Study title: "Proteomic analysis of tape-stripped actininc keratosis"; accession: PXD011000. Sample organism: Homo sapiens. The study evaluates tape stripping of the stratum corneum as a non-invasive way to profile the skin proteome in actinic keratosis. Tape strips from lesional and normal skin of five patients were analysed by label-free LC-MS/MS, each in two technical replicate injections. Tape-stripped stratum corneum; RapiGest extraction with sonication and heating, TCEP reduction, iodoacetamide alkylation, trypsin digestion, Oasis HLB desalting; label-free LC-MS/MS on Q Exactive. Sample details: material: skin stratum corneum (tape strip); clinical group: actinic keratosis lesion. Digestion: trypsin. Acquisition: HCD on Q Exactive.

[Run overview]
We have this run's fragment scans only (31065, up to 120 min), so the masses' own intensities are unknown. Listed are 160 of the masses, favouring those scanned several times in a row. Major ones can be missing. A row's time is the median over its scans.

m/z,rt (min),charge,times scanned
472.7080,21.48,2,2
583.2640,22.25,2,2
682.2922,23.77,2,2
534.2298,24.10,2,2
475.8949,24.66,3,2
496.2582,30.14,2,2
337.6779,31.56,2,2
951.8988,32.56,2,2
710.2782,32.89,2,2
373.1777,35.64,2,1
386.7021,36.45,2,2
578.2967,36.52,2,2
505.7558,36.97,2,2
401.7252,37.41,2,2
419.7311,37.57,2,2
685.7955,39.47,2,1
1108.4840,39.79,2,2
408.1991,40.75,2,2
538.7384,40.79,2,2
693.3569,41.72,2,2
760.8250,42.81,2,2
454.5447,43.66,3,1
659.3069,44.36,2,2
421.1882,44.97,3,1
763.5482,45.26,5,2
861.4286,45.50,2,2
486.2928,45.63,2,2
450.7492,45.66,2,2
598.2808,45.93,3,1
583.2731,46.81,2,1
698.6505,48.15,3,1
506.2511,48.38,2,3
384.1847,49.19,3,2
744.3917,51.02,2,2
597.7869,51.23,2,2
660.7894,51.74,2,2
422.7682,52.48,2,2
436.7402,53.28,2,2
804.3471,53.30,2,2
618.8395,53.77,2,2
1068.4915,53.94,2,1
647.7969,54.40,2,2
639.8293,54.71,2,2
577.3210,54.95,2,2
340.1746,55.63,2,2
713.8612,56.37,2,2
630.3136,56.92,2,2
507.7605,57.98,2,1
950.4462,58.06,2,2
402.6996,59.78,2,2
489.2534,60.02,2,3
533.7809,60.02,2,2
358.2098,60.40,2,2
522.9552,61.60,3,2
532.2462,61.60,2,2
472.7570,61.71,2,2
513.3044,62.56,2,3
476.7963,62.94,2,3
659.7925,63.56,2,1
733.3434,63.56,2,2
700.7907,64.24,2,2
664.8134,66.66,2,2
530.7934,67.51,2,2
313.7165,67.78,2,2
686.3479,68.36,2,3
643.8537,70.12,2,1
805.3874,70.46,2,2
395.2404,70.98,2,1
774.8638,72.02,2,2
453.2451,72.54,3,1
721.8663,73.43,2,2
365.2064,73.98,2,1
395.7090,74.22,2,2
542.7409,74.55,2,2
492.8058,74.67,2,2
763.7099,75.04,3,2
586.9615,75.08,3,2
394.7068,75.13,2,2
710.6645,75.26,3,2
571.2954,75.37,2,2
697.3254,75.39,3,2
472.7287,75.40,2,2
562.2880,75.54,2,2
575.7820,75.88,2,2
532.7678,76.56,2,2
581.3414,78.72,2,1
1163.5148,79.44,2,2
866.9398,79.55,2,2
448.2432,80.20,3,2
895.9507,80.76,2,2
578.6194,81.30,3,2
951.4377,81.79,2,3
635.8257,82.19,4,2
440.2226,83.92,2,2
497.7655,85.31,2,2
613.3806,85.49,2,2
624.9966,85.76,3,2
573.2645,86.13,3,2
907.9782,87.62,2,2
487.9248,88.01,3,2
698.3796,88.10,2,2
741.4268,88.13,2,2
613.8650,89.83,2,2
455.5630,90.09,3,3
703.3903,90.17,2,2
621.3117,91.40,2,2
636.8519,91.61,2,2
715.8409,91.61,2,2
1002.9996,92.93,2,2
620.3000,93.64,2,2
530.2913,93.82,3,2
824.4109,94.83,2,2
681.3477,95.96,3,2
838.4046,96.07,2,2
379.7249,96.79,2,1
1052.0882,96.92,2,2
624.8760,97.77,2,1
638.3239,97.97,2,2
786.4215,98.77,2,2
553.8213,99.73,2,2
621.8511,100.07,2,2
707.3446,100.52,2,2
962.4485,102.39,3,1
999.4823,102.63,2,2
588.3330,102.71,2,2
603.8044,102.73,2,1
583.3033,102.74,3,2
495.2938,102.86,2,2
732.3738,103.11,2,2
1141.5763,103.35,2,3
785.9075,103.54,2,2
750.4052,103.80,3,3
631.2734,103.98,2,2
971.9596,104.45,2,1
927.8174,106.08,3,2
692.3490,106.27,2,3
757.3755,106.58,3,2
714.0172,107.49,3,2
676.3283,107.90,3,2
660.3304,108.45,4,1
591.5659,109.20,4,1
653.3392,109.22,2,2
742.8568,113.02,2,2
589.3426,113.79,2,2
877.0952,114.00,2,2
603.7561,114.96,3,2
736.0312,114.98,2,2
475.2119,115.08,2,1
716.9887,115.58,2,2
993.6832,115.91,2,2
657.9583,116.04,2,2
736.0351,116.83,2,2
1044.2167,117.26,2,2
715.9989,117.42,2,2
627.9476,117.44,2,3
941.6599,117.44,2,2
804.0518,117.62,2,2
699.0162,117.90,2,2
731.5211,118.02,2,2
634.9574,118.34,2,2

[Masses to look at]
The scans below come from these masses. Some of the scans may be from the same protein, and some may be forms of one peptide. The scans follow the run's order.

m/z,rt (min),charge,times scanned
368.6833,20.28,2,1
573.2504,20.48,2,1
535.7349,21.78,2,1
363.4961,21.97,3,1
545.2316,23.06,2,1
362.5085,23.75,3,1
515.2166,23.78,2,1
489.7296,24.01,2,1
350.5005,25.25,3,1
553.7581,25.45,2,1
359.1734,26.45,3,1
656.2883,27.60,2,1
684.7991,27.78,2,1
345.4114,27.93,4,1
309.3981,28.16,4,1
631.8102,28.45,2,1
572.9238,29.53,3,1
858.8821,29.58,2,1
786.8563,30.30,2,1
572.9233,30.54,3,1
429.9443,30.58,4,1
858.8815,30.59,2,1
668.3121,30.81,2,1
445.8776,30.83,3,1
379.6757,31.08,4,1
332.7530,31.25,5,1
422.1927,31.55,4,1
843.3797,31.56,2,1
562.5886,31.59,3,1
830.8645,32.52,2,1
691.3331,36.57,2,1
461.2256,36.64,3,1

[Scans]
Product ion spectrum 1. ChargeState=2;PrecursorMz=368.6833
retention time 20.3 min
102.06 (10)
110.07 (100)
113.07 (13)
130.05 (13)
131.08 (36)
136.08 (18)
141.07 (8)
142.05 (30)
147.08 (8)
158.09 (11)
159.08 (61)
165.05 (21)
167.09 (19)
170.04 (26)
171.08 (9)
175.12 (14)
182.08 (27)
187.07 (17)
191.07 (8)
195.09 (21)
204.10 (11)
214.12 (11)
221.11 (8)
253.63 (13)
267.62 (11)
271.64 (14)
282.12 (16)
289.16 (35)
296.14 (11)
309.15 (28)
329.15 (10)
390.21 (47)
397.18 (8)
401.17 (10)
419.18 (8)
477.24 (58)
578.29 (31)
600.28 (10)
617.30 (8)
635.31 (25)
Ion assignments:
  175.12 y(1) +R
  289.16 y(3) +GG
  390.21 y(4) +T
  477.24 y(5) +S
  578.29 y(6) +T
  635.31 y(7) +G
  159.08 b(2) +TG
  158.09 y(1)-NH3
  617.30 y(7)-H2O
  309.15 y(7)-H2O^2+
  141.07 b(2)-H2O
  329.15 b(4)-H2O
  131.08 a(2)
Possible identities:
1) TGTSTGGR (confidence 99%)

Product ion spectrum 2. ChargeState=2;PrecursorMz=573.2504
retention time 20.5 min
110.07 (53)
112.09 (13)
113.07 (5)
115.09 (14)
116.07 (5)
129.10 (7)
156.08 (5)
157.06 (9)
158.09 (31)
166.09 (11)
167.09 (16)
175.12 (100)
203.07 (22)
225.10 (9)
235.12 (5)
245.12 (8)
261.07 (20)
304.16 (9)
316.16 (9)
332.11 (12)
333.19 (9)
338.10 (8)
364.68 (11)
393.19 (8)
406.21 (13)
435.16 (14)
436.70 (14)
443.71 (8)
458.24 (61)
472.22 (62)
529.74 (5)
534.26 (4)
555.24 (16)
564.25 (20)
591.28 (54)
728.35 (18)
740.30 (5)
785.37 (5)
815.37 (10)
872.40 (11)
Ion assignments:
  175.12 y(1) +R
  406.21 y(4) +SGS
  534.26 y(5) +Q
  591.28 y(6) +G
  785.37 y(7) +H[+57.0215]
  393.19 y(7)^2+
  872.40 y(8) +S
  436.70 y(8)^2+
  472.22 y(9)^2+ +A
  529.74 y(10)^2+ +D
  203.07 b(2) +SD
  740.30 b(7)
  158.09 y(1)-NH3
  245.12 y(2)-NH3
  564.25 precursor-H2O^2+
  110.07 imm H
  112.09 imm R-NH3
Possible identities:
1) SDASH[+57.0215]GQSGSR (confidence 70%)

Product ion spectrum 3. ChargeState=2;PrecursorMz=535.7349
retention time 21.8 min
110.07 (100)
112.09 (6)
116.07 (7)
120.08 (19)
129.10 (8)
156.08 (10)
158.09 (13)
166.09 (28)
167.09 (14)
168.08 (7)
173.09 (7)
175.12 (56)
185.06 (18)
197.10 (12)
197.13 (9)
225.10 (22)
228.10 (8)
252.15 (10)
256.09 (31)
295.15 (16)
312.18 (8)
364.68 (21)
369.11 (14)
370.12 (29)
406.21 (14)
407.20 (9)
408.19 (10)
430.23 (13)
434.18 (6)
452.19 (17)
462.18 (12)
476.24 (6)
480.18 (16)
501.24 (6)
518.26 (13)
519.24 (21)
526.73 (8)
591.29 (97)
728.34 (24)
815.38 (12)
Ion assignments:
  175.12 y(1) +R
  406.21 y(4) +SGS
  591.29 y(6) +GQ
  728.34 y(7) +H
  364.68 y(7)^2+
  815.38 y(8) +S
  408.19 y(8)^2+
  185.06 b(2) +SD[-18.0106]
  256.09 b(3) +A
  480.18 b(5) +SH
  158.09 y(1)-NH3
  462.18 b(5)-H2O
  228.10 a(3)
  452.19 a(5)
  526.73 precursor-H2O^2+
  197.10 internal SH-CO
  225.10 internal SH
  110.07 imm H
  112.09 imm R-NH3
Possible identities:
1) SD[-18.0106]ASHGQSGSR (confidence 55%)
2) S[-18.0106]DASHGQSGSR (confidence 35%)
The peaks do not settle the modification site.

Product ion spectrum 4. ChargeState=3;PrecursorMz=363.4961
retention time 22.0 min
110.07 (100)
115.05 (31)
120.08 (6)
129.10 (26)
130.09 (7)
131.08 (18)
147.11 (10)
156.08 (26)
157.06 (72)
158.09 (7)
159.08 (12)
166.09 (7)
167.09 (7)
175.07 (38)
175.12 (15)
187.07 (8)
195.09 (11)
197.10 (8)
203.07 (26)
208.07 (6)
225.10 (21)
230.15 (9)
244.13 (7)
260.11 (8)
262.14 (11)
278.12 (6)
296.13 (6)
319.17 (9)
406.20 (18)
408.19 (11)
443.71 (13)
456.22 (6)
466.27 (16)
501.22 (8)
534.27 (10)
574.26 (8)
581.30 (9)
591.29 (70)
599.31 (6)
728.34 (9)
Ion assignments:
  175.12 y(1) +R
  319.17 y(3) +GS
  406.20 y(4) +S
  534.27 y(5) +Q
  591.29 y(6) +G
  728.34 y(7) +H
  408.19 y(8)^2+ +S
  443.71 y(9)^2+ +A
  501.22 y(10)^2+ +D
  203.07 b(2) +SD
  158.09 y(1)-NH3
  574.26 y(6)-NH3
  175.07 a(2)
  131.08 internal AS-CO
  159.08 internal AS
  167.09 internal HG-CO
  187.07 internal DA
  195.09 internal HG
  197.10 internal SH-CO
  225.10 internal SH
  278.12 internal ASH-H2O
  296.13 internal ASH
  110.07 imm H
Possible identities:
1) SDASHGQSGSR (confidence 99%)

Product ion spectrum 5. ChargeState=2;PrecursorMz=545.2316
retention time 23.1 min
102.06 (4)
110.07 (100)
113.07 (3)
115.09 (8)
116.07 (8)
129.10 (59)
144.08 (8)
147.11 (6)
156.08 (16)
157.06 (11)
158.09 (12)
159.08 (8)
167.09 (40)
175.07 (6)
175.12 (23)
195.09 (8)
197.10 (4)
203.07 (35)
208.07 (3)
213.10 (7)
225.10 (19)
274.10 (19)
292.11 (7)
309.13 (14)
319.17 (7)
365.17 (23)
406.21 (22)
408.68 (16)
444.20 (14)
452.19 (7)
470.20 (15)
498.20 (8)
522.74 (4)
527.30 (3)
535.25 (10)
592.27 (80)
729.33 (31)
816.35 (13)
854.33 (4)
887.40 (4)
Relative to scan 4, this peptide measures about 0.98 Da heavier. The peaks in common include that scan's b(2), y(1), y(3) and y(4). Shifted by that mass, divided by the ion's charge: that scan's y(5) to 535.25, y(6) to 592.27, y(7) to 729.33, y(8)^2+ to 408.68, y(9)^2+ to 444.20.
Ion assignments:
  175.12 y(1) +R
  319.17 y(3) +GS
  406.21 y(4) +S
  535.25 y(5) +Q[+0.9840]
  592.27 y(6) +G
  729.33 y(7) +H
  365.17 y(7)^2+
  816.35 y(8) +S
  408.68 y(8)^2+
  887.40 y(9) +A
  444.20 y(9)^2+
  203.07 b(2) +SD
  274.10 b(3) +A
  498.20 b(5) +SH
  158.09 y(1)-NH3
  175.07 a(2)
  470.20 a(5)
  159.08 internal AS
  167.09 internal HG-CO
  195.09 internal HG
  197.10 internal SH-CO
  225.10 internal SH
  110.07 imm H
Possible identities:
1) SDASHGQ[+0.9840]SGSR (confidence 99%)

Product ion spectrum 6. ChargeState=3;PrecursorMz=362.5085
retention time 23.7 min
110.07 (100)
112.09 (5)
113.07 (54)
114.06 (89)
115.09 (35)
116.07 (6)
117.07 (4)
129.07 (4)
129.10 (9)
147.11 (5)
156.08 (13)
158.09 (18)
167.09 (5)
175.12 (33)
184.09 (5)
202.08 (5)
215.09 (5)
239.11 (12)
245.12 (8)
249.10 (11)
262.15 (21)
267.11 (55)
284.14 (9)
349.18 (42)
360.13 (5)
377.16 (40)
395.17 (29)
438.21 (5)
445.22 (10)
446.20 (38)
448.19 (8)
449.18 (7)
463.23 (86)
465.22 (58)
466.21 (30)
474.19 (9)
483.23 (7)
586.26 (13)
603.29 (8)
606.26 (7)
Ion assignments:
  175.12 y(1) +R
  262.15 y(2) +S
  349.18 y(3) +S
  267.11 b(2) +HE
  395.17 b(3) +Q
  466.21 b(4) +A
  158.09 y(1)-NH3
  245.12 y(2)-NH3
  446.20 y(4)-H2O
  603.29 y(5)-NH3
  249.10 b(2)-H2O
  377.16 b(3)-H2O
  448.19 b(4)-H2O
  449.18 b(4)-NH3
  239.11 a(2)
  438.21 a(4)
  110.07 imm H
  112.09 imm R-NH3
Possible identities:
1) HEQARDSSR (confidence 99%)

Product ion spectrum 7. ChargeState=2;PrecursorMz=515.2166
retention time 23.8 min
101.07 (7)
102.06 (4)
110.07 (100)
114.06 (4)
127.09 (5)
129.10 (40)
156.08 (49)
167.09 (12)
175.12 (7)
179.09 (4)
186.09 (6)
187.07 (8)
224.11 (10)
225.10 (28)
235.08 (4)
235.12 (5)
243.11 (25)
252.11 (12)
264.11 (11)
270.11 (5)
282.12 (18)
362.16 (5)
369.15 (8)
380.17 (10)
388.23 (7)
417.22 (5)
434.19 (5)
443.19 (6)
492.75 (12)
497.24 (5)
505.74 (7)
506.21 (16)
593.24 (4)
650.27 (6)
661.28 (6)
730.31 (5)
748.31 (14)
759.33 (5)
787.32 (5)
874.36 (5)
Ion assignments:
  156.08 y(1) +H
  243.11 y(2) +S
  380.17 y(3) +H
  661.28 y(6) +GSH
  748.31 y(7) +S
  443.19 y(8)^2+ +H
  282.12 b(3) +SGH
  369.15 b(4) +S
  650.27 b(7) +GSH
  787.32 b(8) +H
  874.36 b(9) +S
  225.10 y(2)-H2O
  362.16 y(3)-H2O
  730.31 y(7)-H2O
  434.19 y(8)-H2O^2+
  264.11 b(3)-H2O
  759.33 a(8)
  506.21 precursor-H2O^2+
  110.07 imm H
Possible identities:
1) SGHSGSHHSH (confidence 99%)

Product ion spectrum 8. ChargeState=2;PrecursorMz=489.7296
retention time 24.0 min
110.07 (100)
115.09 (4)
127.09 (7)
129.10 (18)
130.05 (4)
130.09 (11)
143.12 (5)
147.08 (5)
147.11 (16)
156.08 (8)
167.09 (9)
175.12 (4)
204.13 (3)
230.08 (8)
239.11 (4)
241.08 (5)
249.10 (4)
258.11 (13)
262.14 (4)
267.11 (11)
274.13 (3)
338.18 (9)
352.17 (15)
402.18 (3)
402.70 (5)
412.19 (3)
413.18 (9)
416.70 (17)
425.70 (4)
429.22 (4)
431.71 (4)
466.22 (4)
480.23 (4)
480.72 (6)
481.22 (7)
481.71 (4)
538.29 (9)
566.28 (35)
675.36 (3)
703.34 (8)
Ion assignments:
  147.08 y(1) +Q
  413.18 y(3) +HE
  429.22 b(4)
  566.28 b(5) +H
  703.34 b(6) +H
  352.17 b(6)^2+
  416.70 b(7)^2+ +E
  130.05 y(1)-NH3
  258.11 y(2)-H2O
  267.11 y(4)-NH3^2+
  412.19 b(4)-NH3
  538.29 a(5)
  480.72 precursor-H2O^2+
  481.22 precursor-NH3^2+
  110.07 imm H
Possible identities:
1) RQGSHHEQ (confidence 90%)

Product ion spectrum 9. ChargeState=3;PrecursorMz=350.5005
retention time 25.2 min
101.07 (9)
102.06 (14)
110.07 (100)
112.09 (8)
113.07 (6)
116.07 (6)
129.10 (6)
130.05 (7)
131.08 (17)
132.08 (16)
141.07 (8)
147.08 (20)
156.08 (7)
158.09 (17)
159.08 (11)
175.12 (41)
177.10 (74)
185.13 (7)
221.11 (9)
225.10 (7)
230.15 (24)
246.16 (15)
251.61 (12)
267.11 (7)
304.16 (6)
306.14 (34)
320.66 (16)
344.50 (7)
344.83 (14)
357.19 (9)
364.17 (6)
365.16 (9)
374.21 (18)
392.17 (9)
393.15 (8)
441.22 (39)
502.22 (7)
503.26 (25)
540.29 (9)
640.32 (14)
Ion assignments:
  175.12 y(1) +R
  246.16 y(2) +A
  374.21 y(3) +Q
  503.26 y(4) +E
  640.32 y(5) +H
  320.66 y(5)^2+
  357.19 y(3)-NH3
  392.17 b(4)-H2O
  393.15 b(4)-NH3
  101.07 a(1)
  158.09 a(2)
  344.50 precursor-H2O^3+
  344.83 precursor-NH3^3+
  225.10 internal SH
  267.11 internal HE
  102.06 imm E
  110.07 imm H
  112.09 imm R-NH3
Possible identities:
1) QGSHHEQAR (confidence 99%)

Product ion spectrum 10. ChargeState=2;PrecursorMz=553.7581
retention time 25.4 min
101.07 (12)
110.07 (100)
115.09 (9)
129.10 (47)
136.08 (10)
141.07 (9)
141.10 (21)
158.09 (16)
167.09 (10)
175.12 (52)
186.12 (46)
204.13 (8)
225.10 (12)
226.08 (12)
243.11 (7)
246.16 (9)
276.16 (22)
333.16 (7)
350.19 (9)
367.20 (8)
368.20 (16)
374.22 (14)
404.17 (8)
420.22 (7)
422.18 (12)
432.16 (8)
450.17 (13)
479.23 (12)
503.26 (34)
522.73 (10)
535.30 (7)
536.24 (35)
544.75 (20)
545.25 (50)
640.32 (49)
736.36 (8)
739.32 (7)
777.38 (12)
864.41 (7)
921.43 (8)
Relative to scan 9, this peptide measures about 57.02 Da heavier. The peaks in common include that scan's y(1), y(2), y(3), y(4) and y(5).
Ion assignments:
  175.12 y(1) +R
  246.16 y(2) +A
  374.22 y(3) +Q
  503.26 y(4) +E
  640.32 y(5) +H
  777.38 y(6) +H
  864.41 y(7) +S
  921.43 y(8) +G
  243.11 b(2) +[+57.0215]-QG
  225.10 b(2)-H2O
  226.08 b(2)-NH3
  450.17 b(4)-NH3
  422.18 b(7)-H2O^2+
  158.09 a(1)
  544.75 precursor-H2O^2+
  545.25 precursor-NH3^2+
  404.17 internal HHE
  101.07 imm Q
  110.07 imm H
Possible identities:
1) [+57.0215]-QGSHHEQAR (confidence 75%)

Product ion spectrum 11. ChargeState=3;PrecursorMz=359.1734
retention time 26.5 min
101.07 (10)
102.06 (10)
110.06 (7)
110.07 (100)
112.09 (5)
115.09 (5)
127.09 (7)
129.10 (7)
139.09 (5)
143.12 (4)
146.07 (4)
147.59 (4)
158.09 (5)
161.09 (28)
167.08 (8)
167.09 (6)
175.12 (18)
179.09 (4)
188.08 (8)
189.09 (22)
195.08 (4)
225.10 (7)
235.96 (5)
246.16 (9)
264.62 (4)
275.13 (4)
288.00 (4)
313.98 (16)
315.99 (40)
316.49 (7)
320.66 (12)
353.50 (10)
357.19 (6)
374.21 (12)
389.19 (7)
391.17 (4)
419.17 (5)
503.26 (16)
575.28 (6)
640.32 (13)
Compared with scan 9, the neutral mass is about 26.02 Da heavier. Shared peaks include scan 9's y(1), y(2), y(3), y(4), y(5) and y(5)^2+.
Ion assignments:
  175.12 y(1) +R
  246.16 y(2) +A
  374.21 y(3) +Q
  503.26 y(4) +E
  640.32 y(5) +H
  320.66 y(5)^2+
  389.19 y(6)^2+ +H
  158.09 y(1)-NH3
  357.19 y(3)-NH3
  195.08 b(2)-NH3
  419.17 b(4)-NH3
  127.09 a(1)
  353.50 precursor-NH3^3+
  225.10 internal SH
  275.13 internal HH
  101.07 imm Q
  102.06 imm E
  110.07 imm H
  112.09 imm R-NH3
Possible identities:
1) [+26.0157]-QGSHHEQAR (confidence 80%)

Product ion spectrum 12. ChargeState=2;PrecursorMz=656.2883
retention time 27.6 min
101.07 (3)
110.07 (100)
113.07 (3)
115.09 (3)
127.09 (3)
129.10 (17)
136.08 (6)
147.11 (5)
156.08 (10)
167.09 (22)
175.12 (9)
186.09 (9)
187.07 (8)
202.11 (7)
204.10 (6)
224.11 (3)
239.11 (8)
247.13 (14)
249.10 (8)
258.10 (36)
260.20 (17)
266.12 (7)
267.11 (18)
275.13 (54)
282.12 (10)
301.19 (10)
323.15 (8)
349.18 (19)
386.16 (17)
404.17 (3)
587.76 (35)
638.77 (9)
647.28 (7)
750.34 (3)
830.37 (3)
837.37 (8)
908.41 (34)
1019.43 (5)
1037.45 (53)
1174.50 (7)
Ion assignments:
  175.12 y(1) +R
  349.18 y(3) +SS
  750.34 y(7)
  837.37 y(8) +S
  908.41 y(9) +A
  1037.45 y(10) +E
  1174.50 y(11) +H
  587.76 y(11)^2+
  275.13 b(2) +HH
  404.17 b(3) +E
  1019.43 y(10)-H2O
  386.16 b(3)-H2O
  247.13 a(2)
  647.28 precursor-H2O^2+
  187.07 internal AD
  239.11 internal HE-CO
  249.10 internal HE-H2O
  267.11 internal HE
  101.07 imm Q
  110.07 imm H
Possible identities:
1) HHEASSQADSSR (confidence 99%)

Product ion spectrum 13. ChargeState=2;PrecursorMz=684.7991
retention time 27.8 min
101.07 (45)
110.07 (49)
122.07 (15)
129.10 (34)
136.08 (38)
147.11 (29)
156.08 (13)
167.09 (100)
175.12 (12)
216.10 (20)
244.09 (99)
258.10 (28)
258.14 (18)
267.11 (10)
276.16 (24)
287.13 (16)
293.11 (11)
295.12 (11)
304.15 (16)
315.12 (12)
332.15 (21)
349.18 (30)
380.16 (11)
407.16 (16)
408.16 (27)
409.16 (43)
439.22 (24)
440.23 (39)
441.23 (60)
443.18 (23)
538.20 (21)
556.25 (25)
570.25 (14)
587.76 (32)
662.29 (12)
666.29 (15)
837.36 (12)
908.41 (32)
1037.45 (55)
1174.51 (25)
Relative to scan 12, the neutral mass is about 57.02 Da heavier. Recurring here: that scan's y(1), y(3), y(8), y(9), y(10), y(11) and y(11)^2+. Moved by the same mass: that scan's b(2) to 332.15.
Ion assignments:
  175.12 y(1) +R
  349.18 y(3) +SS
  837.36 y(8)
  908.41 y(9) +A
  1037.45 y(10) +E
  1174.51 y(11) +H
  587.76 y(11)^2+
  332.15 b(2) +H[+57.0215]H
  443.18 b(3)-H2O
  409.16 b(7)-NH3^2+
  167.09 a(1)
  304.15 a(2)
  101.07 imm Q
  110.07 imm H
Possible identities:
1) H[+57.0215]HEASSQADSSR (confidence 75%)
2) [+57.0215]-HHEASSQADSSR (confidence 15%)
The peaks do not settle the modification site.

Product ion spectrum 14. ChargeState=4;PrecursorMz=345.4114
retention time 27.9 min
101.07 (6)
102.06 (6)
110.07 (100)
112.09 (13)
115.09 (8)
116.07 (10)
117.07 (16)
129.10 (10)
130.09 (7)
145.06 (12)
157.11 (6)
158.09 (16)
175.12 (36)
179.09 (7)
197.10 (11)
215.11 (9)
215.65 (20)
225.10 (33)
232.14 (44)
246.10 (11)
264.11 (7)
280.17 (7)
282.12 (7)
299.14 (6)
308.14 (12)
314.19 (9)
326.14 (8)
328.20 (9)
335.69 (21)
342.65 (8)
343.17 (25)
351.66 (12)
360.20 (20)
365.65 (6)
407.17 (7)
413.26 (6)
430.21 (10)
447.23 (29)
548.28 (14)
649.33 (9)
Ion assignments:
  175.12 y(1) +R
  232.14 y(2) +G
  360.20 y(3) +Q
  447.23 y(4) +S
  548.28 y(5) +T
  649.33 y(6) +T
  145.06 b(2) +SG
  365.65 b(7)^2+
  157.11 y(1)-H2O
  158.09 y(1)-NH3
  215.11 y(2)-NH3
  343.17 y(3)-NH3
  430.21 y(4)-NH3
  407.17 b(8)-H2O^2+
  117.07 a(2)
  197.10 internal SH-CO
  225.10 internal SH
  264.11 internal GSH-H2O
  282.12 internal GSH
  101.07 imm Q
  110.07 imm H
  112.09 imm R-NH3
Possible identities:
1) SGSHHSHTTSQGR (confidence 99%)

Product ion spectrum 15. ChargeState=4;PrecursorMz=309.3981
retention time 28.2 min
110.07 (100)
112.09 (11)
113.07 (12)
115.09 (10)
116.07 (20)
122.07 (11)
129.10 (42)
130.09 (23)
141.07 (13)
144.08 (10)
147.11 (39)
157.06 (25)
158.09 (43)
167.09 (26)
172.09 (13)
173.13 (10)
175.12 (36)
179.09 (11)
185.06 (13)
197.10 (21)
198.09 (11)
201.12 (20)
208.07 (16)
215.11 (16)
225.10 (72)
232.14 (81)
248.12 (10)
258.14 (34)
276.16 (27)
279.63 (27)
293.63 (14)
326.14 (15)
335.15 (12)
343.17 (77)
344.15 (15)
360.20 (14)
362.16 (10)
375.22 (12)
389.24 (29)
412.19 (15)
Compared with scan 14, the neutral mass is about 144.05 Da lighter. The peaks in common include that scan's y(1), y(2) and y(3). Shifted by that mass, divided by the ion's charge: that scan's b(7)^2+ to 293.63 (b(5)^2+ here).
Ion assignments:
  175.12 y(1) +R
  232.14 y(2) +G
  360.20 y(3) +Q
  225.10 b(2) +SH
  362.16 b(3) +H
  293.63 b(5)^2+ +SH
  344.15 b(6)^2+ +T
  335.15 b(9)^3+ +TSQ
  158.09 y(1)-NH3
  215.11 y(2)-NH3
  343.17 y(3)-NH3
  172.09 y(3)-NH3^2+
  197.10 a(2)
  412.19 precursor^3+
  110.07 imm H
  112.09 imm R-NH3
Possible identities:
1) SHHSHTTSQGR (confidence 99%)

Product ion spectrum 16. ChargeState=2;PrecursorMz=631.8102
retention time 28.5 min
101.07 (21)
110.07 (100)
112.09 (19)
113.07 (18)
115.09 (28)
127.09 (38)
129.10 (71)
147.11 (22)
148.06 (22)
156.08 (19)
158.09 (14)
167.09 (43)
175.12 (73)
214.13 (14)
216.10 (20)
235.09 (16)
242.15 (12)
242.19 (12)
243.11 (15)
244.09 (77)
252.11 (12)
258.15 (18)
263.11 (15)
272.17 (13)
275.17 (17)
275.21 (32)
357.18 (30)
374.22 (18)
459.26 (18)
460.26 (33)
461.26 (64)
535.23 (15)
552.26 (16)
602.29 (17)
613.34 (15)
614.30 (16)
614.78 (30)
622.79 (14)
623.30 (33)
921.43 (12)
Ion assignments:
  175.12 y(1) +R
  374.22 y(3) +QA
  921.43 y(8)
  214.13 b(1) +[+57.0215]-R
  623.30 b(5)
  158.09 y(1)-NH3
  101.07 imm Q
  110.07 imm H
  112.09 imm R-NH3
Possible identities:
1) [+57.0215]-RQGSHHEQAR (confidence 60%)
2) RQGSH[+57.0215]HEQAR (confidence 15%)
The peaks do not settle the modification site.

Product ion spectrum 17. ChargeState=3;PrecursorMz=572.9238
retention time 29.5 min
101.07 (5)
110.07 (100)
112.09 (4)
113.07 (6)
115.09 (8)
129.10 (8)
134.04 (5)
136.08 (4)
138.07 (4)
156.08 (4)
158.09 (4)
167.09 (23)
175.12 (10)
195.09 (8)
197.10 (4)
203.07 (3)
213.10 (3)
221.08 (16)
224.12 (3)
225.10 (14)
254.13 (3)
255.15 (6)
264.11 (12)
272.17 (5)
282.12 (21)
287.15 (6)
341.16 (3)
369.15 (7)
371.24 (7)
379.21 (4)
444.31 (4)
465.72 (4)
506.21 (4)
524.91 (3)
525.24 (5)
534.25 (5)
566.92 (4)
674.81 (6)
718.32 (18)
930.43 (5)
Ion assignments:
  175.12 y(1) +R
  224.12 y(4)^2+ +SQG
  930.43 y(8)
  465.72 y(8)^2+
  534.25 y(9)^2+ +H
  674.81 y(12)^2+ +GSH
  718.32 y(13)^2+ +S
  524.91 y(14)^3+ +H
  282.12 b(3) +SGH
  369.15 b(4) +S
  158.09 y(1)-NH3
  525.24 y(9)-H2O^2+
  264.11 b(3)-H2O
  254.13 a(3)
  341.16 a(4)
  566.92 precursor-H2O^3+
  167.09 internal GH-CO
  195.09 internal GH
  197.10 internal HS-CO
  225.10 internal HS
  101.07 imm Q
  110.07 imm H
  112.09 imm R-NH3
Possible identities:
1) SGHSGSHHSH[+57.0215]TTSQGR (confidence 25%)

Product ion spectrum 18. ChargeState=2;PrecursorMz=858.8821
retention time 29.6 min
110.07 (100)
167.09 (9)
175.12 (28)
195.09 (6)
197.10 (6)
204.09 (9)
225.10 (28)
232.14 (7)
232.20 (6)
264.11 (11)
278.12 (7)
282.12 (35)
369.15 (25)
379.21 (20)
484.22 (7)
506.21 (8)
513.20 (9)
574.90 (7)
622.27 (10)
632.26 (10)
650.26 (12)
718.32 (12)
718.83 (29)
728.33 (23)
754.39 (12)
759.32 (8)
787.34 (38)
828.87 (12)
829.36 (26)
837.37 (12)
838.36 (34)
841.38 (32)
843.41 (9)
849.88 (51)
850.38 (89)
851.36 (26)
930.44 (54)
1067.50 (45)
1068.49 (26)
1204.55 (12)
Relative to scan 7, this peptide measures about 687.33 Da heavier. Shared peaks include scan 7's b(3), b(4), b(7) and b(8). Moved by the same mass: that scan's y(1) to 843.41 (y(7) here), y(2) to 930.44 (y(8) here), y(3) to 1067.50 (y(9) here).
Ion assignments:
  175.12 y(1) +R
  232.14 y(2) +G
  843.41 y(7)
  930.44 y(8) +S
  1067.50 y(9) +H
  1204.55 y(10) +H
  718.32 y(13)^2+ +SGS
  282.12 b(3) +SGH
  369.15 b(4) +S
  513.20 b(6) +GS
  650.26 b(7) +H
  787.34 b(8) +H
  264.11 b(3)-H2O
  632.26 b(7)-H2O
  622.27 a(7)
  849.88 precursor-H2O^2+
  850.38 precursor-NH3^2+
  167.09 internal GH-CO
  195.09 internal GH
  197.10 internal HS-CO
  225.10 internal HS
  110.07 imm H
Possible identities:
1) SGHSGSHHSH[+57.0215]TTSQGR (confidence 60%)

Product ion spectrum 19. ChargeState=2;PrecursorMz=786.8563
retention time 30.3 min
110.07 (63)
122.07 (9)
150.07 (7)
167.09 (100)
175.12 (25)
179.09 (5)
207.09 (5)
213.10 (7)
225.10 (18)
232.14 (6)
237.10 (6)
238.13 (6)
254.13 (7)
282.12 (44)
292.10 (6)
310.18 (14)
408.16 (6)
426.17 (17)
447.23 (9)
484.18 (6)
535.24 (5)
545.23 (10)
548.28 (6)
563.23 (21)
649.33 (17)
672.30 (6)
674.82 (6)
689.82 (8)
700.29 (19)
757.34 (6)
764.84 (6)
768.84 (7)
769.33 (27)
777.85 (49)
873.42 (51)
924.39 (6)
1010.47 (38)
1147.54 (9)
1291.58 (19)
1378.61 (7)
Against scan 14, this peptide measures about 194.08 Da heavier. Shared peaks include scan 14's y(1), y(2), y(4), y(5) and y(6).
Ion assignments:
  175.12 y(1) +R
  232.14 y(2) +G
  447.23 y(4) +SQ
  548.28 y(5) +T
  649.33 y(6) +T
  873.42 y(8) +SH
  1010.47 y(9) +H
  1147.54 y(10) +H
  1291.58 y(12) +GS
  1378.61 y(13) +S
  689.82 y(13)^2+
  282.12 b(3) +GHS
  426.17 b(5) +GS
  563.23 b(6) +H
  700.29 b(7) +H
  924.39 b(9) +SH
  408.16 b(5)-H2O
  545.23 b(6)-H2O
  167.09 a(2)
  254.13 a(3)
  535.24 a(6)
  672.30 a(7)
  777.85 precursor-H2O^2+
  207.09 internal HS-H2O
  225.10 internal HS
  110.07 imm H
Possible identities:
1) GHSGSHHSHTTSQGR (confidence 99%)

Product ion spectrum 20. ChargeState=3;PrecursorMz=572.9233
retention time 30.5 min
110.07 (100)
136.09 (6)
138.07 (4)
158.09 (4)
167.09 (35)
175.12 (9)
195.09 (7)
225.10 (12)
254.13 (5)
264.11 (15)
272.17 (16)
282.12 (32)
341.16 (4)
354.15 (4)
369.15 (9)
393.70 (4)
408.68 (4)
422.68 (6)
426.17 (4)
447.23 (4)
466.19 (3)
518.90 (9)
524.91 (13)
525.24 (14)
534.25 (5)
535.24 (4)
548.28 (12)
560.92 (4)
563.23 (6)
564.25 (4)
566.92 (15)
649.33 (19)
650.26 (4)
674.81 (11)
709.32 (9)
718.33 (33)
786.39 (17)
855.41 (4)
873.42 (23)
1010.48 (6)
Ion assignments:
  175.12 y(1) +R
  447.23 y(4) +SQG
  548.28 y(5) +T
  649.33 y(6) +T
  786.39 y(7) +H
  393.70 y(7)^2+
  873.42 y(8) +S
  1010.48 y(9) +H
  674.81 y(12)^2+ +GSH[+57.0215]
  718.33 y(13)^2+ +S
  524.91 y(14)^3+ +H
  282.12 b(3) +SGH
  369.15 b(4) +S
  426.17 b(5) +G
  354.15 b(7)^2+ +SH[+57.0215]
  422.68 b(8)^2+ +H
  466.19 b(9)^2+ +S
  158.09 y(1)-NH3
  855.41 y(8)-H2O
  709.32 y(13)-H2O^2+
  264.11 b(3)-H2O
  254.13 a(3)
  341.16 a(4)
  566.92 precursor-H2O^3+
  167.09 internal GH-CO
  195.09 internal GH
  225.10 internal HS
  110.07 imm H
  525.24 y(14)^3+ 13C
Possible identities:
1) SGHSGSH[+57.0215]HSHTTSQGR (confidence 40%)
2) SGHSGSHH[+57.0215]SHTTSQGR (confidence 35%)
The peaks do not settle the modification site.

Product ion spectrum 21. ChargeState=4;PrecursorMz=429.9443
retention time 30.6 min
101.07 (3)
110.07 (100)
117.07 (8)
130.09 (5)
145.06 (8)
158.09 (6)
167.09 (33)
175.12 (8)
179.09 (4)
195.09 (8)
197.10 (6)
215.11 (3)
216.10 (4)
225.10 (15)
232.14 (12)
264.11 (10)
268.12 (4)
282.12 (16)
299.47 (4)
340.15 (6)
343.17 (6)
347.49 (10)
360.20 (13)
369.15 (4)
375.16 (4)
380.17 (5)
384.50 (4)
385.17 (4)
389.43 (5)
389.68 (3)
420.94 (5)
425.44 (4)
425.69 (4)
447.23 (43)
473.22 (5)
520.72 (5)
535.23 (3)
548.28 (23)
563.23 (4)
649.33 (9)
Ion assignments:
  175.12 y(1) +R
  232.14 y(2) +G
  360.20 y(3) +Q
  447.23 y(4) +S
  548.28 y(5) +T
  649.33 y(6) +T
  145.06 b(2) +SG
  282.12 b(3) +H
  369.15 b(4) +S
  158.09 y(1)-NH3
  215.11 y(2)-NH3
  343.17 y(3)-NH3
  264.11 b(3)-H2O
  117.07 a(2)
  425.44 precursor-H2O^4+
  425.69 precursor-NH3^4+
  167.09 internal GH-CO
  195.09 internal GH
  197.10 internal HS-CO
  216.10 internal SQ
  225.10 internal HS
  101.07 imm Q
  110.07 imm H
Possible identities:
1) SGHSGSHHSH[+57.0215]TTSQGR (confidence 25%)
2) SGHSGSH[+57.0215]HSHTTSQGR (confidence 25%)
3) SGHSGSHH[+57.0215]SHTTSQGR (confidence 25%)
The peaks do not settle the modification site.

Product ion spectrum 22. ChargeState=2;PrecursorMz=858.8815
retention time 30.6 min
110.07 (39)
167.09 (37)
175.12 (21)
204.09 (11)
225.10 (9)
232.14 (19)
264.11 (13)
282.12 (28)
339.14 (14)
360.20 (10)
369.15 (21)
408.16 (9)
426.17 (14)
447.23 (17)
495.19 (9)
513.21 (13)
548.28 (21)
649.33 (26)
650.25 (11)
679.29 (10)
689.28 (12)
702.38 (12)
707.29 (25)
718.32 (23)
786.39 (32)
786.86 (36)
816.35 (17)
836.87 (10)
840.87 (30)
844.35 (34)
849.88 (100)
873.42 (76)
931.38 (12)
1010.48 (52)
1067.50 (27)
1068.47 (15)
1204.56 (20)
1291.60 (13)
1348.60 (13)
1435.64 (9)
Against scan 19, this peptide measures about 144.05 Da heavier. Shared peaks include scan 19's y(1), y(2), y(4), y(5), y(6), y(8) and y(9). Moved by the same mass: that scan's b(3) to 426.17 (b(5) here), b(6) to 707.29 (b(7) here), b(7) to 844.35 (b(8) here), y(10) to 1291.60 (y(11) here), y(12) to 1435.64 (y(13) here).
Ion assignments:
  175.12 y(1) +R
  232.14 y(2) +G
  360.20 y(3) +Q
  447.23 y(4) +S
  548.28 y(5) +T
  649.33 y(6) +T
  786.39 y(7) +H
  873.42 y(8) +S
  1010.48 y(9) +H
  1204.56 y(10) +H[+57.0215]
  1291.60 y(11) +S
  1348.60 y(12) +G
  1435.64 y(13) +S
  718.32 y(13)^2+
  786.86 y(14)^2+ +H
  282.12 b(3) +SGH
  369.15 b(4) +S
  426.17 b(5) +G
  513.21 b(6) +S
  707.29 b(7) +H[+57.0215]
  844.35 b(8) +H
  931.38 b(9) +S
  679.29 b(13)^2+
  264.11 b(3)-H2O
  408.16 b(5)-H2O
  495.19 b(6)-H2O
  689.28 b(7)-H2O
  816.35 a(8)
  849.88 precursor-H2O^2+
  225.10 internal HS
  339.14 internal GSH[+57.0215]
  110.07 imm H
Possible identities:
1) SGHSGSH[+57.0215]HSHTTSQGR (confidence 75%)

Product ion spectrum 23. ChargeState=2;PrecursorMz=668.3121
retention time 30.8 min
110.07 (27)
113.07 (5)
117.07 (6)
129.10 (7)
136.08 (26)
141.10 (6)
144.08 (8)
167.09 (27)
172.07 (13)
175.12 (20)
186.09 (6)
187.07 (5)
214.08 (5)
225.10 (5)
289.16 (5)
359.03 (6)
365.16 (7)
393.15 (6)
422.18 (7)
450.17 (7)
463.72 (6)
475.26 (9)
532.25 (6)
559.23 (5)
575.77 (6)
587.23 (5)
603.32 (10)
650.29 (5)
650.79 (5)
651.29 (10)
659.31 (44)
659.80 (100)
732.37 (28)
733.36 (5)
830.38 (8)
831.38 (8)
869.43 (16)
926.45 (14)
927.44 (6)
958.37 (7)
Ion assignments:
  175.12 y(1) +R
  289.16 y(2) +N
  475.26 y(4) +SV
  603.32 y(5) +Q
  732.37 y(6) +E
  926.45 y(7) +H[+57.0215]
  463.72 y(7)^2+
  532.25 y(8)^2+ +H
  575.77 y(9)^2+ +S
  186.09 b(2) +QG
  393.15 b(4)-NH3
  587.23 b(5)-NH3
  422.18 b(7)-H2O^2+
  659.31 precursor-H2O^2+
  659.80 precursor-NH3^2+
  225.10 internal SH
  110.07 imm H
Possible identities:
1) QGSHH[+57.0215]EQSVNR (confidence 60%)
2) QGSH[+57.0215]HEQSVNR (confidence 15%)
The peaks do not settle the modification site.

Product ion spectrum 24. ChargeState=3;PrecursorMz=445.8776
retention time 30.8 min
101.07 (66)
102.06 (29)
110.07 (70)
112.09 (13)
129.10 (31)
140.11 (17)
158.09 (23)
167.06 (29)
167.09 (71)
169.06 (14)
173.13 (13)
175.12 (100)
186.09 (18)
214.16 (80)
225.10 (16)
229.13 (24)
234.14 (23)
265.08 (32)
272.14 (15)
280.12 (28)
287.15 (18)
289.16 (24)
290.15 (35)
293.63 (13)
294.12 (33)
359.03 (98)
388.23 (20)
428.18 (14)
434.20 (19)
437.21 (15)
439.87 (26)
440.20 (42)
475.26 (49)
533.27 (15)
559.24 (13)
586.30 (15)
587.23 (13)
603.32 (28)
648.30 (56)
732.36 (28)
Ion assignments:
  175.12 y(1) +R
  289.16 y(2) +N
  388.23 y(3) +V
  475.26 y(4) +S
  603.32 y(5) +Q
  732.36 y(6) +E
  186.09 b(1) +[+57.0215]-Q
  272.14 y(2)-NH3
  229.13 y(4)-H2O^2+
  586.30 y(5)-NH3
  225.10 b(2)-H2O
  293.63 b(5)-H2O^2+
  294.12 b(5)-NH3^2+
  158.09 a(1)
  439.87 precursor-H2O^3+
  440.20 precursor-NH3^3+
  101.07 imm Q
  102.06 imm E
  110.07 imm H
  112.09 imm R-NH3
Possible identities:
1) [+57.0215]-QGSHHEQSVNR (confidence 45%)
2) QGSHH[+57.0215]EQSVNR (confidence 15%)
3) QGSH[+57.0215]HEQSVNR (confidence 10%)
The peaks do not settle the modification site.

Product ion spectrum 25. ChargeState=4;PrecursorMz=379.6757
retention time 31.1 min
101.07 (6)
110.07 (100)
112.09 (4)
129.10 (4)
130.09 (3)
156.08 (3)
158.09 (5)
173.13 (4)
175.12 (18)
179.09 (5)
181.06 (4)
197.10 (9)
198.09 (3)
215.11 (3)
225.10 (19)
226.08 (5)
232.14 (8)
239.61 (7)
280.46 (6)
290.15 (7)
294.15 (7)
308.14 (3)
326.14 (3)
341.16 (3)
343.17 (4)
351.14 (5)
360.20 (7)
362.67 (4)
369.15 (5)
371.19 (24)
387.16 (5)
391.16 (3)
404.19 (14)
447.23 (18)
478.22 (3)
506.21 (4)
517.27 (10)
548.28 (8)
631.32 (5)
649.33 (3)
Compared with scan 19, the neutral mass is about 57.02 Da lighter. Shared peaks include scan 19's y(1), y(2), y(4), y(5) and y(6). Moved by the same mass: that scan's b(3) to 225.10 (b(2) here), b(5) to 369.15 (b(4) here), b(6) to 506.21 (b(5) here).
Ion assignments:
  175.12 y(1) +R
  232.14 y(2) +G
  360.20 y(3) +Q
  447.23 y(4) +S
  548.28 y(5) +T
  649.33 y(6) +T
  225.10 b(2) +HS
  369.15 b(4) +GS
  506.21 b(5) +H
  158.09 y(1)-NH3
  215.11 y(2)-NH3
  343.17 y(3)-NH3
  631.32 y(6)-H2O
  351.14 b(4)-H2O
  197.10 a(2)
  341.16 a(4)
  478.22 a(5)
  101.07 imm Q
  110.07 imm H
  112.09 imm R-NH3
Possible identities:
1) HSGSHHSHTTSQGR (confidence 99%)

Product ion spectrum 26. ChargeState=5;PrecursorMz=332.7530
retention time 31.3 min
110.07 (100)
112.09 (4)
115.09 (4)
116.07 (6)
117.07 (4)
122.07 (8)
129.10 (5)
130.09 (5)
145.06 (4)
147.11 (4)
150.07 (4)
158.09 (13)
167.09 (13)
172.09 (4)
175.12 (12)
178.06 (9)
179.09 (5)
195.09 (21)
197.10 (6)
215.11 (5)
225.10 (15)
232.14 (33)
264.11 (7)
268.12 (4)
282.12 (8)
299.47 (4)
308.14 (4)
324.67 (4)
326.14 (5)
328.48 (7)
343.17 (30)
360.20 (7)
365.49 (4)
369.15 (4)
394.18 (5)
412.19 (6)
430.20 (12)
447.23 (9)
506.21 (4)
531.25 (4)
Against scan 19, the neutral mass is about 87.03 Da heavier. Recurring here: that scan's y(1), y(2) and y(4). Shifted by that mass: that scan's b(3) to 369.15 (b(4) here).
Ion assignments:
  175.12 y(1) +R
  232.14 y(2) +G
  360.20 y(3) +Q
  447.23 y(4) +S
  412.19 y(11)^3+
  145.06 b(2) +SG
  282.12 b(3) +H
  369.15 b(4) +S
  506.21 b(10)^2+
  158.09 y(1)-NH3
  215.11 y(2)-NH3
  343.17 y(3)-NH3
  172.09 y(3)-NH3^2+
  430.20 y(4)-NH3
  531.25 y(5)-NH3
  264.11 b(3)-H2O
  117.07 a(2)
  167.09 internal GH-CO
  195.09 internal GH
  197.10 internal HS-CO
  225.10 internal HS
  110.07 imm H
  112.09 imm R-NH3
Possible identities:
1) SGHSGSHHSHTTSQGR (confidence 99%)

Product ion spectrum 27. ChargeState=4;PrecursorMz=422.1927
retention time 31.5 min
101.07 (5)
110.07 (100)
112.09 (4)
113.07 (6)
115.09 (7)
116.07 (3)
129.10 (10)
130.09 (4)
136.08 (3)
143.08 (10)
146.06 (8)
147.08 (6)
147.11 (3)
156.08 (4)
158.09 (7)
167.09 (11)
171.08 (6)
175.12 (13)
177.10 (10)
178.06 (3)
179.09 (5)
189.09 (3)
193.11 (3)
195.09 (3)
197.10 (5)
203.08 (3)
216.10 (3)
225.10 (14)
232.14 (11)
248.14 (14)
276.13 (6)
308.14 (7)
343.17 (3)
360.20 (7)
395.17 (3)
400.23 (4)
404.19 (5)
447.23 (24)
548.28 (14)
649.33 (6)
Compared with scan 26, this peptide measures about 26.01 Da heavier. Recurring here: scan 26's y(1), y(2), y(3) and y(4). Moved by the same mass: that scan's b(2) to 171.08, b(3) to 308.14, b(4) to 395.17.
Ion assignments:
  175.12 y(1) +R
  232.14 y(2) +G
  360.20 y(3) +Q
  447.23 y(4) +S
  548.28 y(5) +T
  649.33 y(6) +T
  171.08 b(2) +[+26.0157]-SG
  308.14 b(3) +H
  395.17 b(4) +S
  158.09 y(1)-NH3
  343.17 y(3)-NH3
  143.08 a(2)
  167.09 internal GH-CO
  189.09 internal TS
  195.09 internal GH
  197.10 internal HS-CO
  216.10 internal SQ
  225.10 internal HS
  101.07 imm Q
  110.07 imm H
  112.09 imm R-NH3
Possible identities:
1) [+26.0157]-SGHSGSHHSHTTSQGR (confidence 90%)

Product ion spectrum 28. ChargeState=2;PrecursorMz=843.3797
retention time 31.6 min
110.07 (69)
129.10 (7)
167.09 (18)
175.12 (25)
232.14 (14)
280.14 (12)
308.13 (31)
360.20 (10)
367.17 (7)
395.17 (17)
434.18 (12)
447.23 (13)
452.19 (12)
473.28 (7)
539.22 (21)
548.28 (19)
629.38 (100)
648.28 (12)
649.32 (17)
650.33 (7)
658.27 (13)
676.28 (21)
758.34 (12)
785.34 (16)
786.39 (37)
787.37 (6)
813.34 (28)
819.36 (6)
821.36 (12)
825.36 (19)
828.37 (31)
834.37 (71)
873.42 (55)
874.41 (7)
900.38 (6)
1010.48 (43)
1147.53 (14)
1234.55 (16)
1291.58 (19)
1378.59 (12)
The same neutral mass as scan 27, at another charge and at about the same time. Recurring here: that scan's b(3), b(4), y(1), y(2), y(3), y(4), y(5) and y(6).
Ion assignments:
  175.12 y(1) +R
  232.14 y(2) +G
  360.20 y(3) +Q
  447.23 y(4) +S
  548.28 y(5) +T
  649.32 y(6) +T
  786.39 y(7) +H
  873.42 y(8) +S
  1010.48 y(9) +H
  1147.53 y(10) +H
  1234.55 y(11) +S
  1291.58 y(12) +G
  758.34 y(14)^2+ +HS
  308.13 b(3) +[+26.0157]-SGH
  395.17 b(4) +S
  452.19 b(5) +G
  539.22 b(6) +S
  676.28 b(7) +H
  813.34 b(8) +H
  900.38 b(9) +S
  434.18 b(5)-H2O
  658.27 b(7)-H2O
  280.14 a(3)
  367.17 a(4)
  648.28 a(7)
  785.34 a(8)
  834.37 precursor-H2O^2+
  110.07 imm H
Possible identities:
1) [+26.0157]-SGHSGSHHSHTTSQGR (confidence 90%)

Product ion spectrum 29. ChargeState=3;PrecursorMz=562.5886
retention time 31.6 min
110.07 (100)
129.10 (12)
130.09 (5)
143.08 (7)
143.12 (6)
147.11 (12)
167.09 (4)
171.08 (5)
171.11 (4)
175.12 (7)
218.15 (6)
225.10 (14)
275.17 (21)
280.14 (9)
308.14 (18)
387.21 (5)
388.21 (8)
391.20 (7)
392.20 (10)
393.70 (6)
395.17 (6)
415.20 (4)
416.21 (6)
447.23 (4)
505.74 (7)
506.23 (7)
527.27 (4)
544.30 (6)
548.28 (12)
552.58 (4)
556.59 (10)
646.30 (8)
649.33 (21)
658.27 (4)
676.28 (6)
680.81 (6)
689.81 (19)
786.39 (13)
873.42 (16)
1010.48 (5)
The same neutral mass as scan 28, in a different charge state and at about the same time. Shared peaks include scan 28's b(7), y(1), y(4), y(5), y(6), y(7), y(8) and y(9).
Ion assignments:
  175.12 y(1) +R
  447.23 y(4) +SQG
  548.28 y(5) +T
  649.33 y(6) +T
  786.39 y(7) +H
  393.70 y(7)^2+
  873.42 y(8) +S
  1010.48 y(9) +H
  505.74 y(9)^2+
  646.30 y(12)^2+ +GSH
  689.81 y(13)^2+ +S
  171.08 b(2) +[+26.0157]-SG
  308.14 b(3) +H
  395.17 b(4) +S
  676.28 b(7) +GSH
  680.81 y(13)-H2O^2+
  658.27 b(7)-H2O
  143.08 a(2)
  280.14 a(3)
  556.59 precursor-H2O^3+
  225.10 internal HS
  110.07 imm H
Possible identities:
1) [+26.0157]-SGHSGSHHSHTTSQGR (confidence 85%)

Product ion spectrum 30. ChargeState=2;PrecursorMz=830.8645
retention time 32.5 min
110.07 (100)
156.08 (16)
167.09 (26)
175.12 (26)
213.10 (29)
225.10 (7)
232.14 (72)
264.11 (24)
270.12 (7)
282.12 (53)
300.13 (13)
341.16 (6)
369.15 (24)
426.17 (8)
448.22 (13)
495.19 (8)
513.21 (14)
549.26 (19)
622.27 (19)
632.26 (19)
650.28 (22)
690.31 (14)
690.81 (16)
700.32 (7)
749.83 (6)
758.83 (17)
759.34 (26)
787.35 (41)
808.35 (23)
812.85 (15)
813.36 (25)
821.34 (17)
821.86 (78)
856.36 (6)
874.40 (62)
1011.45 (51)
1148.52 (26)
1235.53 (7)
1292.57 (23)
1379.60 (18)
Compared with scan 26, the neutral mass is about 0.99 Da heavier. The peaks in common include that scan's b(3), b(4), y(1) and y(2). Shifted by that mass: that scan's y(4) to 448.22.
Ion assignments:
  175.12 y(1) +R
  232.14 y(2) +G
  448.22 y(4) +SQ[+0.9840]
  549.26 y(5) +T
  874.40 y(8) +SHT
  1011.45 y(9) +H
  1148.52 y(10) +H
  1292.57 y(12) +GS
  1379.60 y(13) +S
  690.31 y(13)^2+
  758.83 y(14)^2+ +H
  787.35 y(15)^2+ +G
  282.12 b(3) +SGH
  369.15 b(4) +S
  426.17 b(5) +G
  513.21 b(6) +S
  749.83 y(14)-H2O^2+
  264.11 b(3)-H2O
  495.19 b(6)-H2O
  632.26 b(7)-H2O
  341.16 a(4)
  821.86 precursor-H2O^2+
  225.10 internal HS
  110.07 imm H
  690.81 y(13)^2+ 13C
  759.34 y(14)^2+ 13C
Possible identities:
1) SGHSGSHHSHTTSQ[+0.9840]GR (confidence 98%)

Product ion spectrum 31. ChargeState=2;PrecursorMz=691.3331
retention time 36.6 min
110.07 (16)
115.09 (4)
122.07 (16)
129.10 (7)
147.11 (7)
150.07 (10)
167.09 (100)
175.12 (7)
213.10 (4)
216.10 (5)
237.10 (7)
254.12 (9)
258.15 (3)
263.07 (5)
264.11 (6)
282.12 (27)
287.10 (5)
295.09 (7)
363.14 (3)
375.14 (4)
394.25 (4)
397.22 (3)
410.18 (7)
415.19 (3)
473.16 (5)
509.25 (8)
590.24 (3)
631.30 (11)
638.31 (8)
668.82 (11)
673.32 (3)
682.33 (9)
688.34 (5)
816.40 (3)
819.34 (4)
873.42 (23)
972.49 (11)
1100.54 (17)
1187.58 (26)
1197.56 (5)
Ion assignments:
  175.12 y(1) +R
  688.34 y(7)
  816.40 y(8) +Q
  873.42 y(9) +G
  972.49 y(10) +V
  1100.54 y(11) +Q
  1187.58 y(12) +S
  282.12 b(2) +H[+57.0215]S
  410.18 b(3) +Q
  509.25 b(4) +V
  264.11 b(2)-H2O
  167.09 a(1)
  254.12 a(2)
  682.33 precursor-H2O^2+
  216.10 internal SQ
  110.07 imm H
Possible identities:
1) H[+57.0215]SQVGQGQSSGPR (confidence 50%)
2) [+57.0215]-HSQVGQGQSSGPR (confidence 40%)
The peaks do not settle the modification site.

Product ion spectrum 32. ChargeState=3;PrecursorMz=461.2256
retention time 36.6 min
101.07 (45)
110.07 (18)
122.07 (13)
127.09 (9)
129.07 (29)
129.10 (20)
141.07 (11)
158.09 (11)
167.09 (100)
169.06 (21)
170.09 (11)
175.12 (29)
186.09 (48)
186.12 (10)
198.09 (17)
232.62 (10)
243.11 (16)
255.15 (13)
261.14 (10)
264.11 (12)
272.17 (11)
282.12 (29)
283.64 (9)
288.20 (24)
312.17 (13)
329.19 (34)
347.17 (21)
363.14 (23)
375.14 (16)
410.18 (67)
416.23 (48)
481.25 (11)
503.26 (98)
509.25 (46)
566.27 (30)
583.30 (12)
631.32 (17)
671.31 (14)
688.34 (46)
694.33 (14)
Ion assignments:
  175.12 y(1) +R
  272.17 y(2) +P
  329.19 y(3) +G
  416.23 y(4) +S
  503.26 y(5) +S
  631.32 y(6) +Q
  688.34 y(7) +G
  282.12 b(2) +[+57.0215]-HS
  410.18 b(3) +Q
  509.25 b(4) +V
  566.27 b(5) +G
  283.64 b(5)^2+
  694.33 b(6) +Q
  158.09 y(1)-NH3
  255.15 y(2)-NH3
  312.17 y(3)-NH3
  671.31 y(7)-NH3
  264.11 b(2)-H2O
  167.09 a(1)
  481.25 a(4)
  186.09 internal GQ
  243.11 internal GQG
  101.07 imm Q
  110.07 imm H
Possible identities:
1) [+57.0215]-HSQVGQGQSSGPR (confidence 55%)
2) H[+57.0215]SQVGQGQSSGPR (confidence 15%)
The peaks do not settle the modification site.

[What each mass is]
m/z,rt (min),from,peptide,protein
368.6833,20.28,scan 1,TGTSTGGR,FLG
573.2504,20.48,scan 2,SDASH[+57.0215]GQSGSR (uncertain),"FLG, if the peptide is right"
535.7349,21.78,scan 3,SD[-18.0106]ASHGQSGSR (site uncertain),FLG
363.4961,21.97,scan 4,SDASHGQSGSR,FLG
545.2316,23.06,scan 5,SDASHGQ[+0.9840]SGSR,FLG
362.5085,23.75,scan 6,HEQARDSSR,FLG
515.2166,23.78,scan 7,SGHSGSHHSH,FLG
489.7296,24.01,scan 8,RQGSHHEQ,FLG
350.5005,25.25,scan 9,QGSHHEQAR,FLG
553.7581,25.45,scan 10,[+57.0215]-QGSHHEQAR (uncertain),"FLG, if the peptide is right"
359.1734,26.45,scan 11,[+26.0157]-QGSHHEQAR (uncertain),"FLG, if the peptide is right"
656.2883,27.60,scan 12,HHEASSQADSSR,FLG
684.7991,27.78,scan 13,H[+57.0215]HEASSQADSSR (site uncertain),FLG
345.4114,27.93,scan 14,SGSHHSHTTSQGR,FLG
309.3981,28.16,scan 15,SHHSHTTSQGR,FLG
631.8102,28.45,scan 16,[+57.0215]-RQGSHHEQAR (uncertain),"FLG, if the peptide is right"
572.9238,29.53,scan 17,SGHSGSHHSH[+57.0215]TTSQGR (only a guess),"FLG, if the peptide is right"
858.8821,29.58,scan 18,SGHSGSHHSH[+57.0215]TTSQGR (uncertain),"FLG, if the peptide is right"
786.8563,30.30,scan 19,GHSGSHHSHTTSQGR,FLG
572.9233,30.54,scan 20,SGHSGSH[+57.0215]HSHTTSQGR (only a guess),"FLG, if the peptide is right"
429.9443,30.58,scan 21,SGHSGSHHSH[+57.0215]TTSQGR (only a guess),"FLG, if the peptide is right"
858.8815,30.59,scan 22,SGHSGSH[+57.0215]HSHTTSQGR (uncertain),"FLG, if the peptide is right"
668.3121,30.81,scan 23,QGSHH[+57.0215]EQSVNR (uncertain),"FLG, if the peptide is right"
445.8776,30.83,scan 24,[+57.0215]-QGSHHEQSVNR (only a guess),"FLG, if the peptide is right"
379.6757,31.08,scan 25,HSGSHHSHTTSQGR,FLG
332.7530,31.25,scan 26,SGHSGSHHSHTTSQGR,FLG
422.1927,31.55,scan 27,[+26.0157]-SGHSGSHHSHTTSQGR,FLG
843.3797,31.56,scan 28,[+26.0157]-SGHSGSHHSHTTSQGR,FLG
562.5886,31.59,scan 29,[+26.0157]-SGHSGSHHSHTTSQGR,FLG
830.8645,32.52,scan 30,SGHSGSHHSHTTSQ[+0.9840]GR,FLG
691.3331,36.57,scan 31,H[+57.0215]SQVGQGQSSGPR (site uncertain),FLG
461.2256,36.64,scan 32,[+57.0215]-HSQVGQGQSSGPR (uncertain),"FLG, if the peptide is right"

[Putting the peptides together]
- Scans 1, 3, 4, 5, 6, 7, 8, 9, 12, 13, 14, 15, 19, 25, 26, 27, 28, 29, 30 and 31: 13 peptides of Filaggrin (FLG, P20930). These scans cover residues 485-505, 539-565 and 588-612 of its 4061 residues. Scans 2, 10, 11, 16, 17, 18, 20, 21, 22, 23, 24 and 32 may belong here too.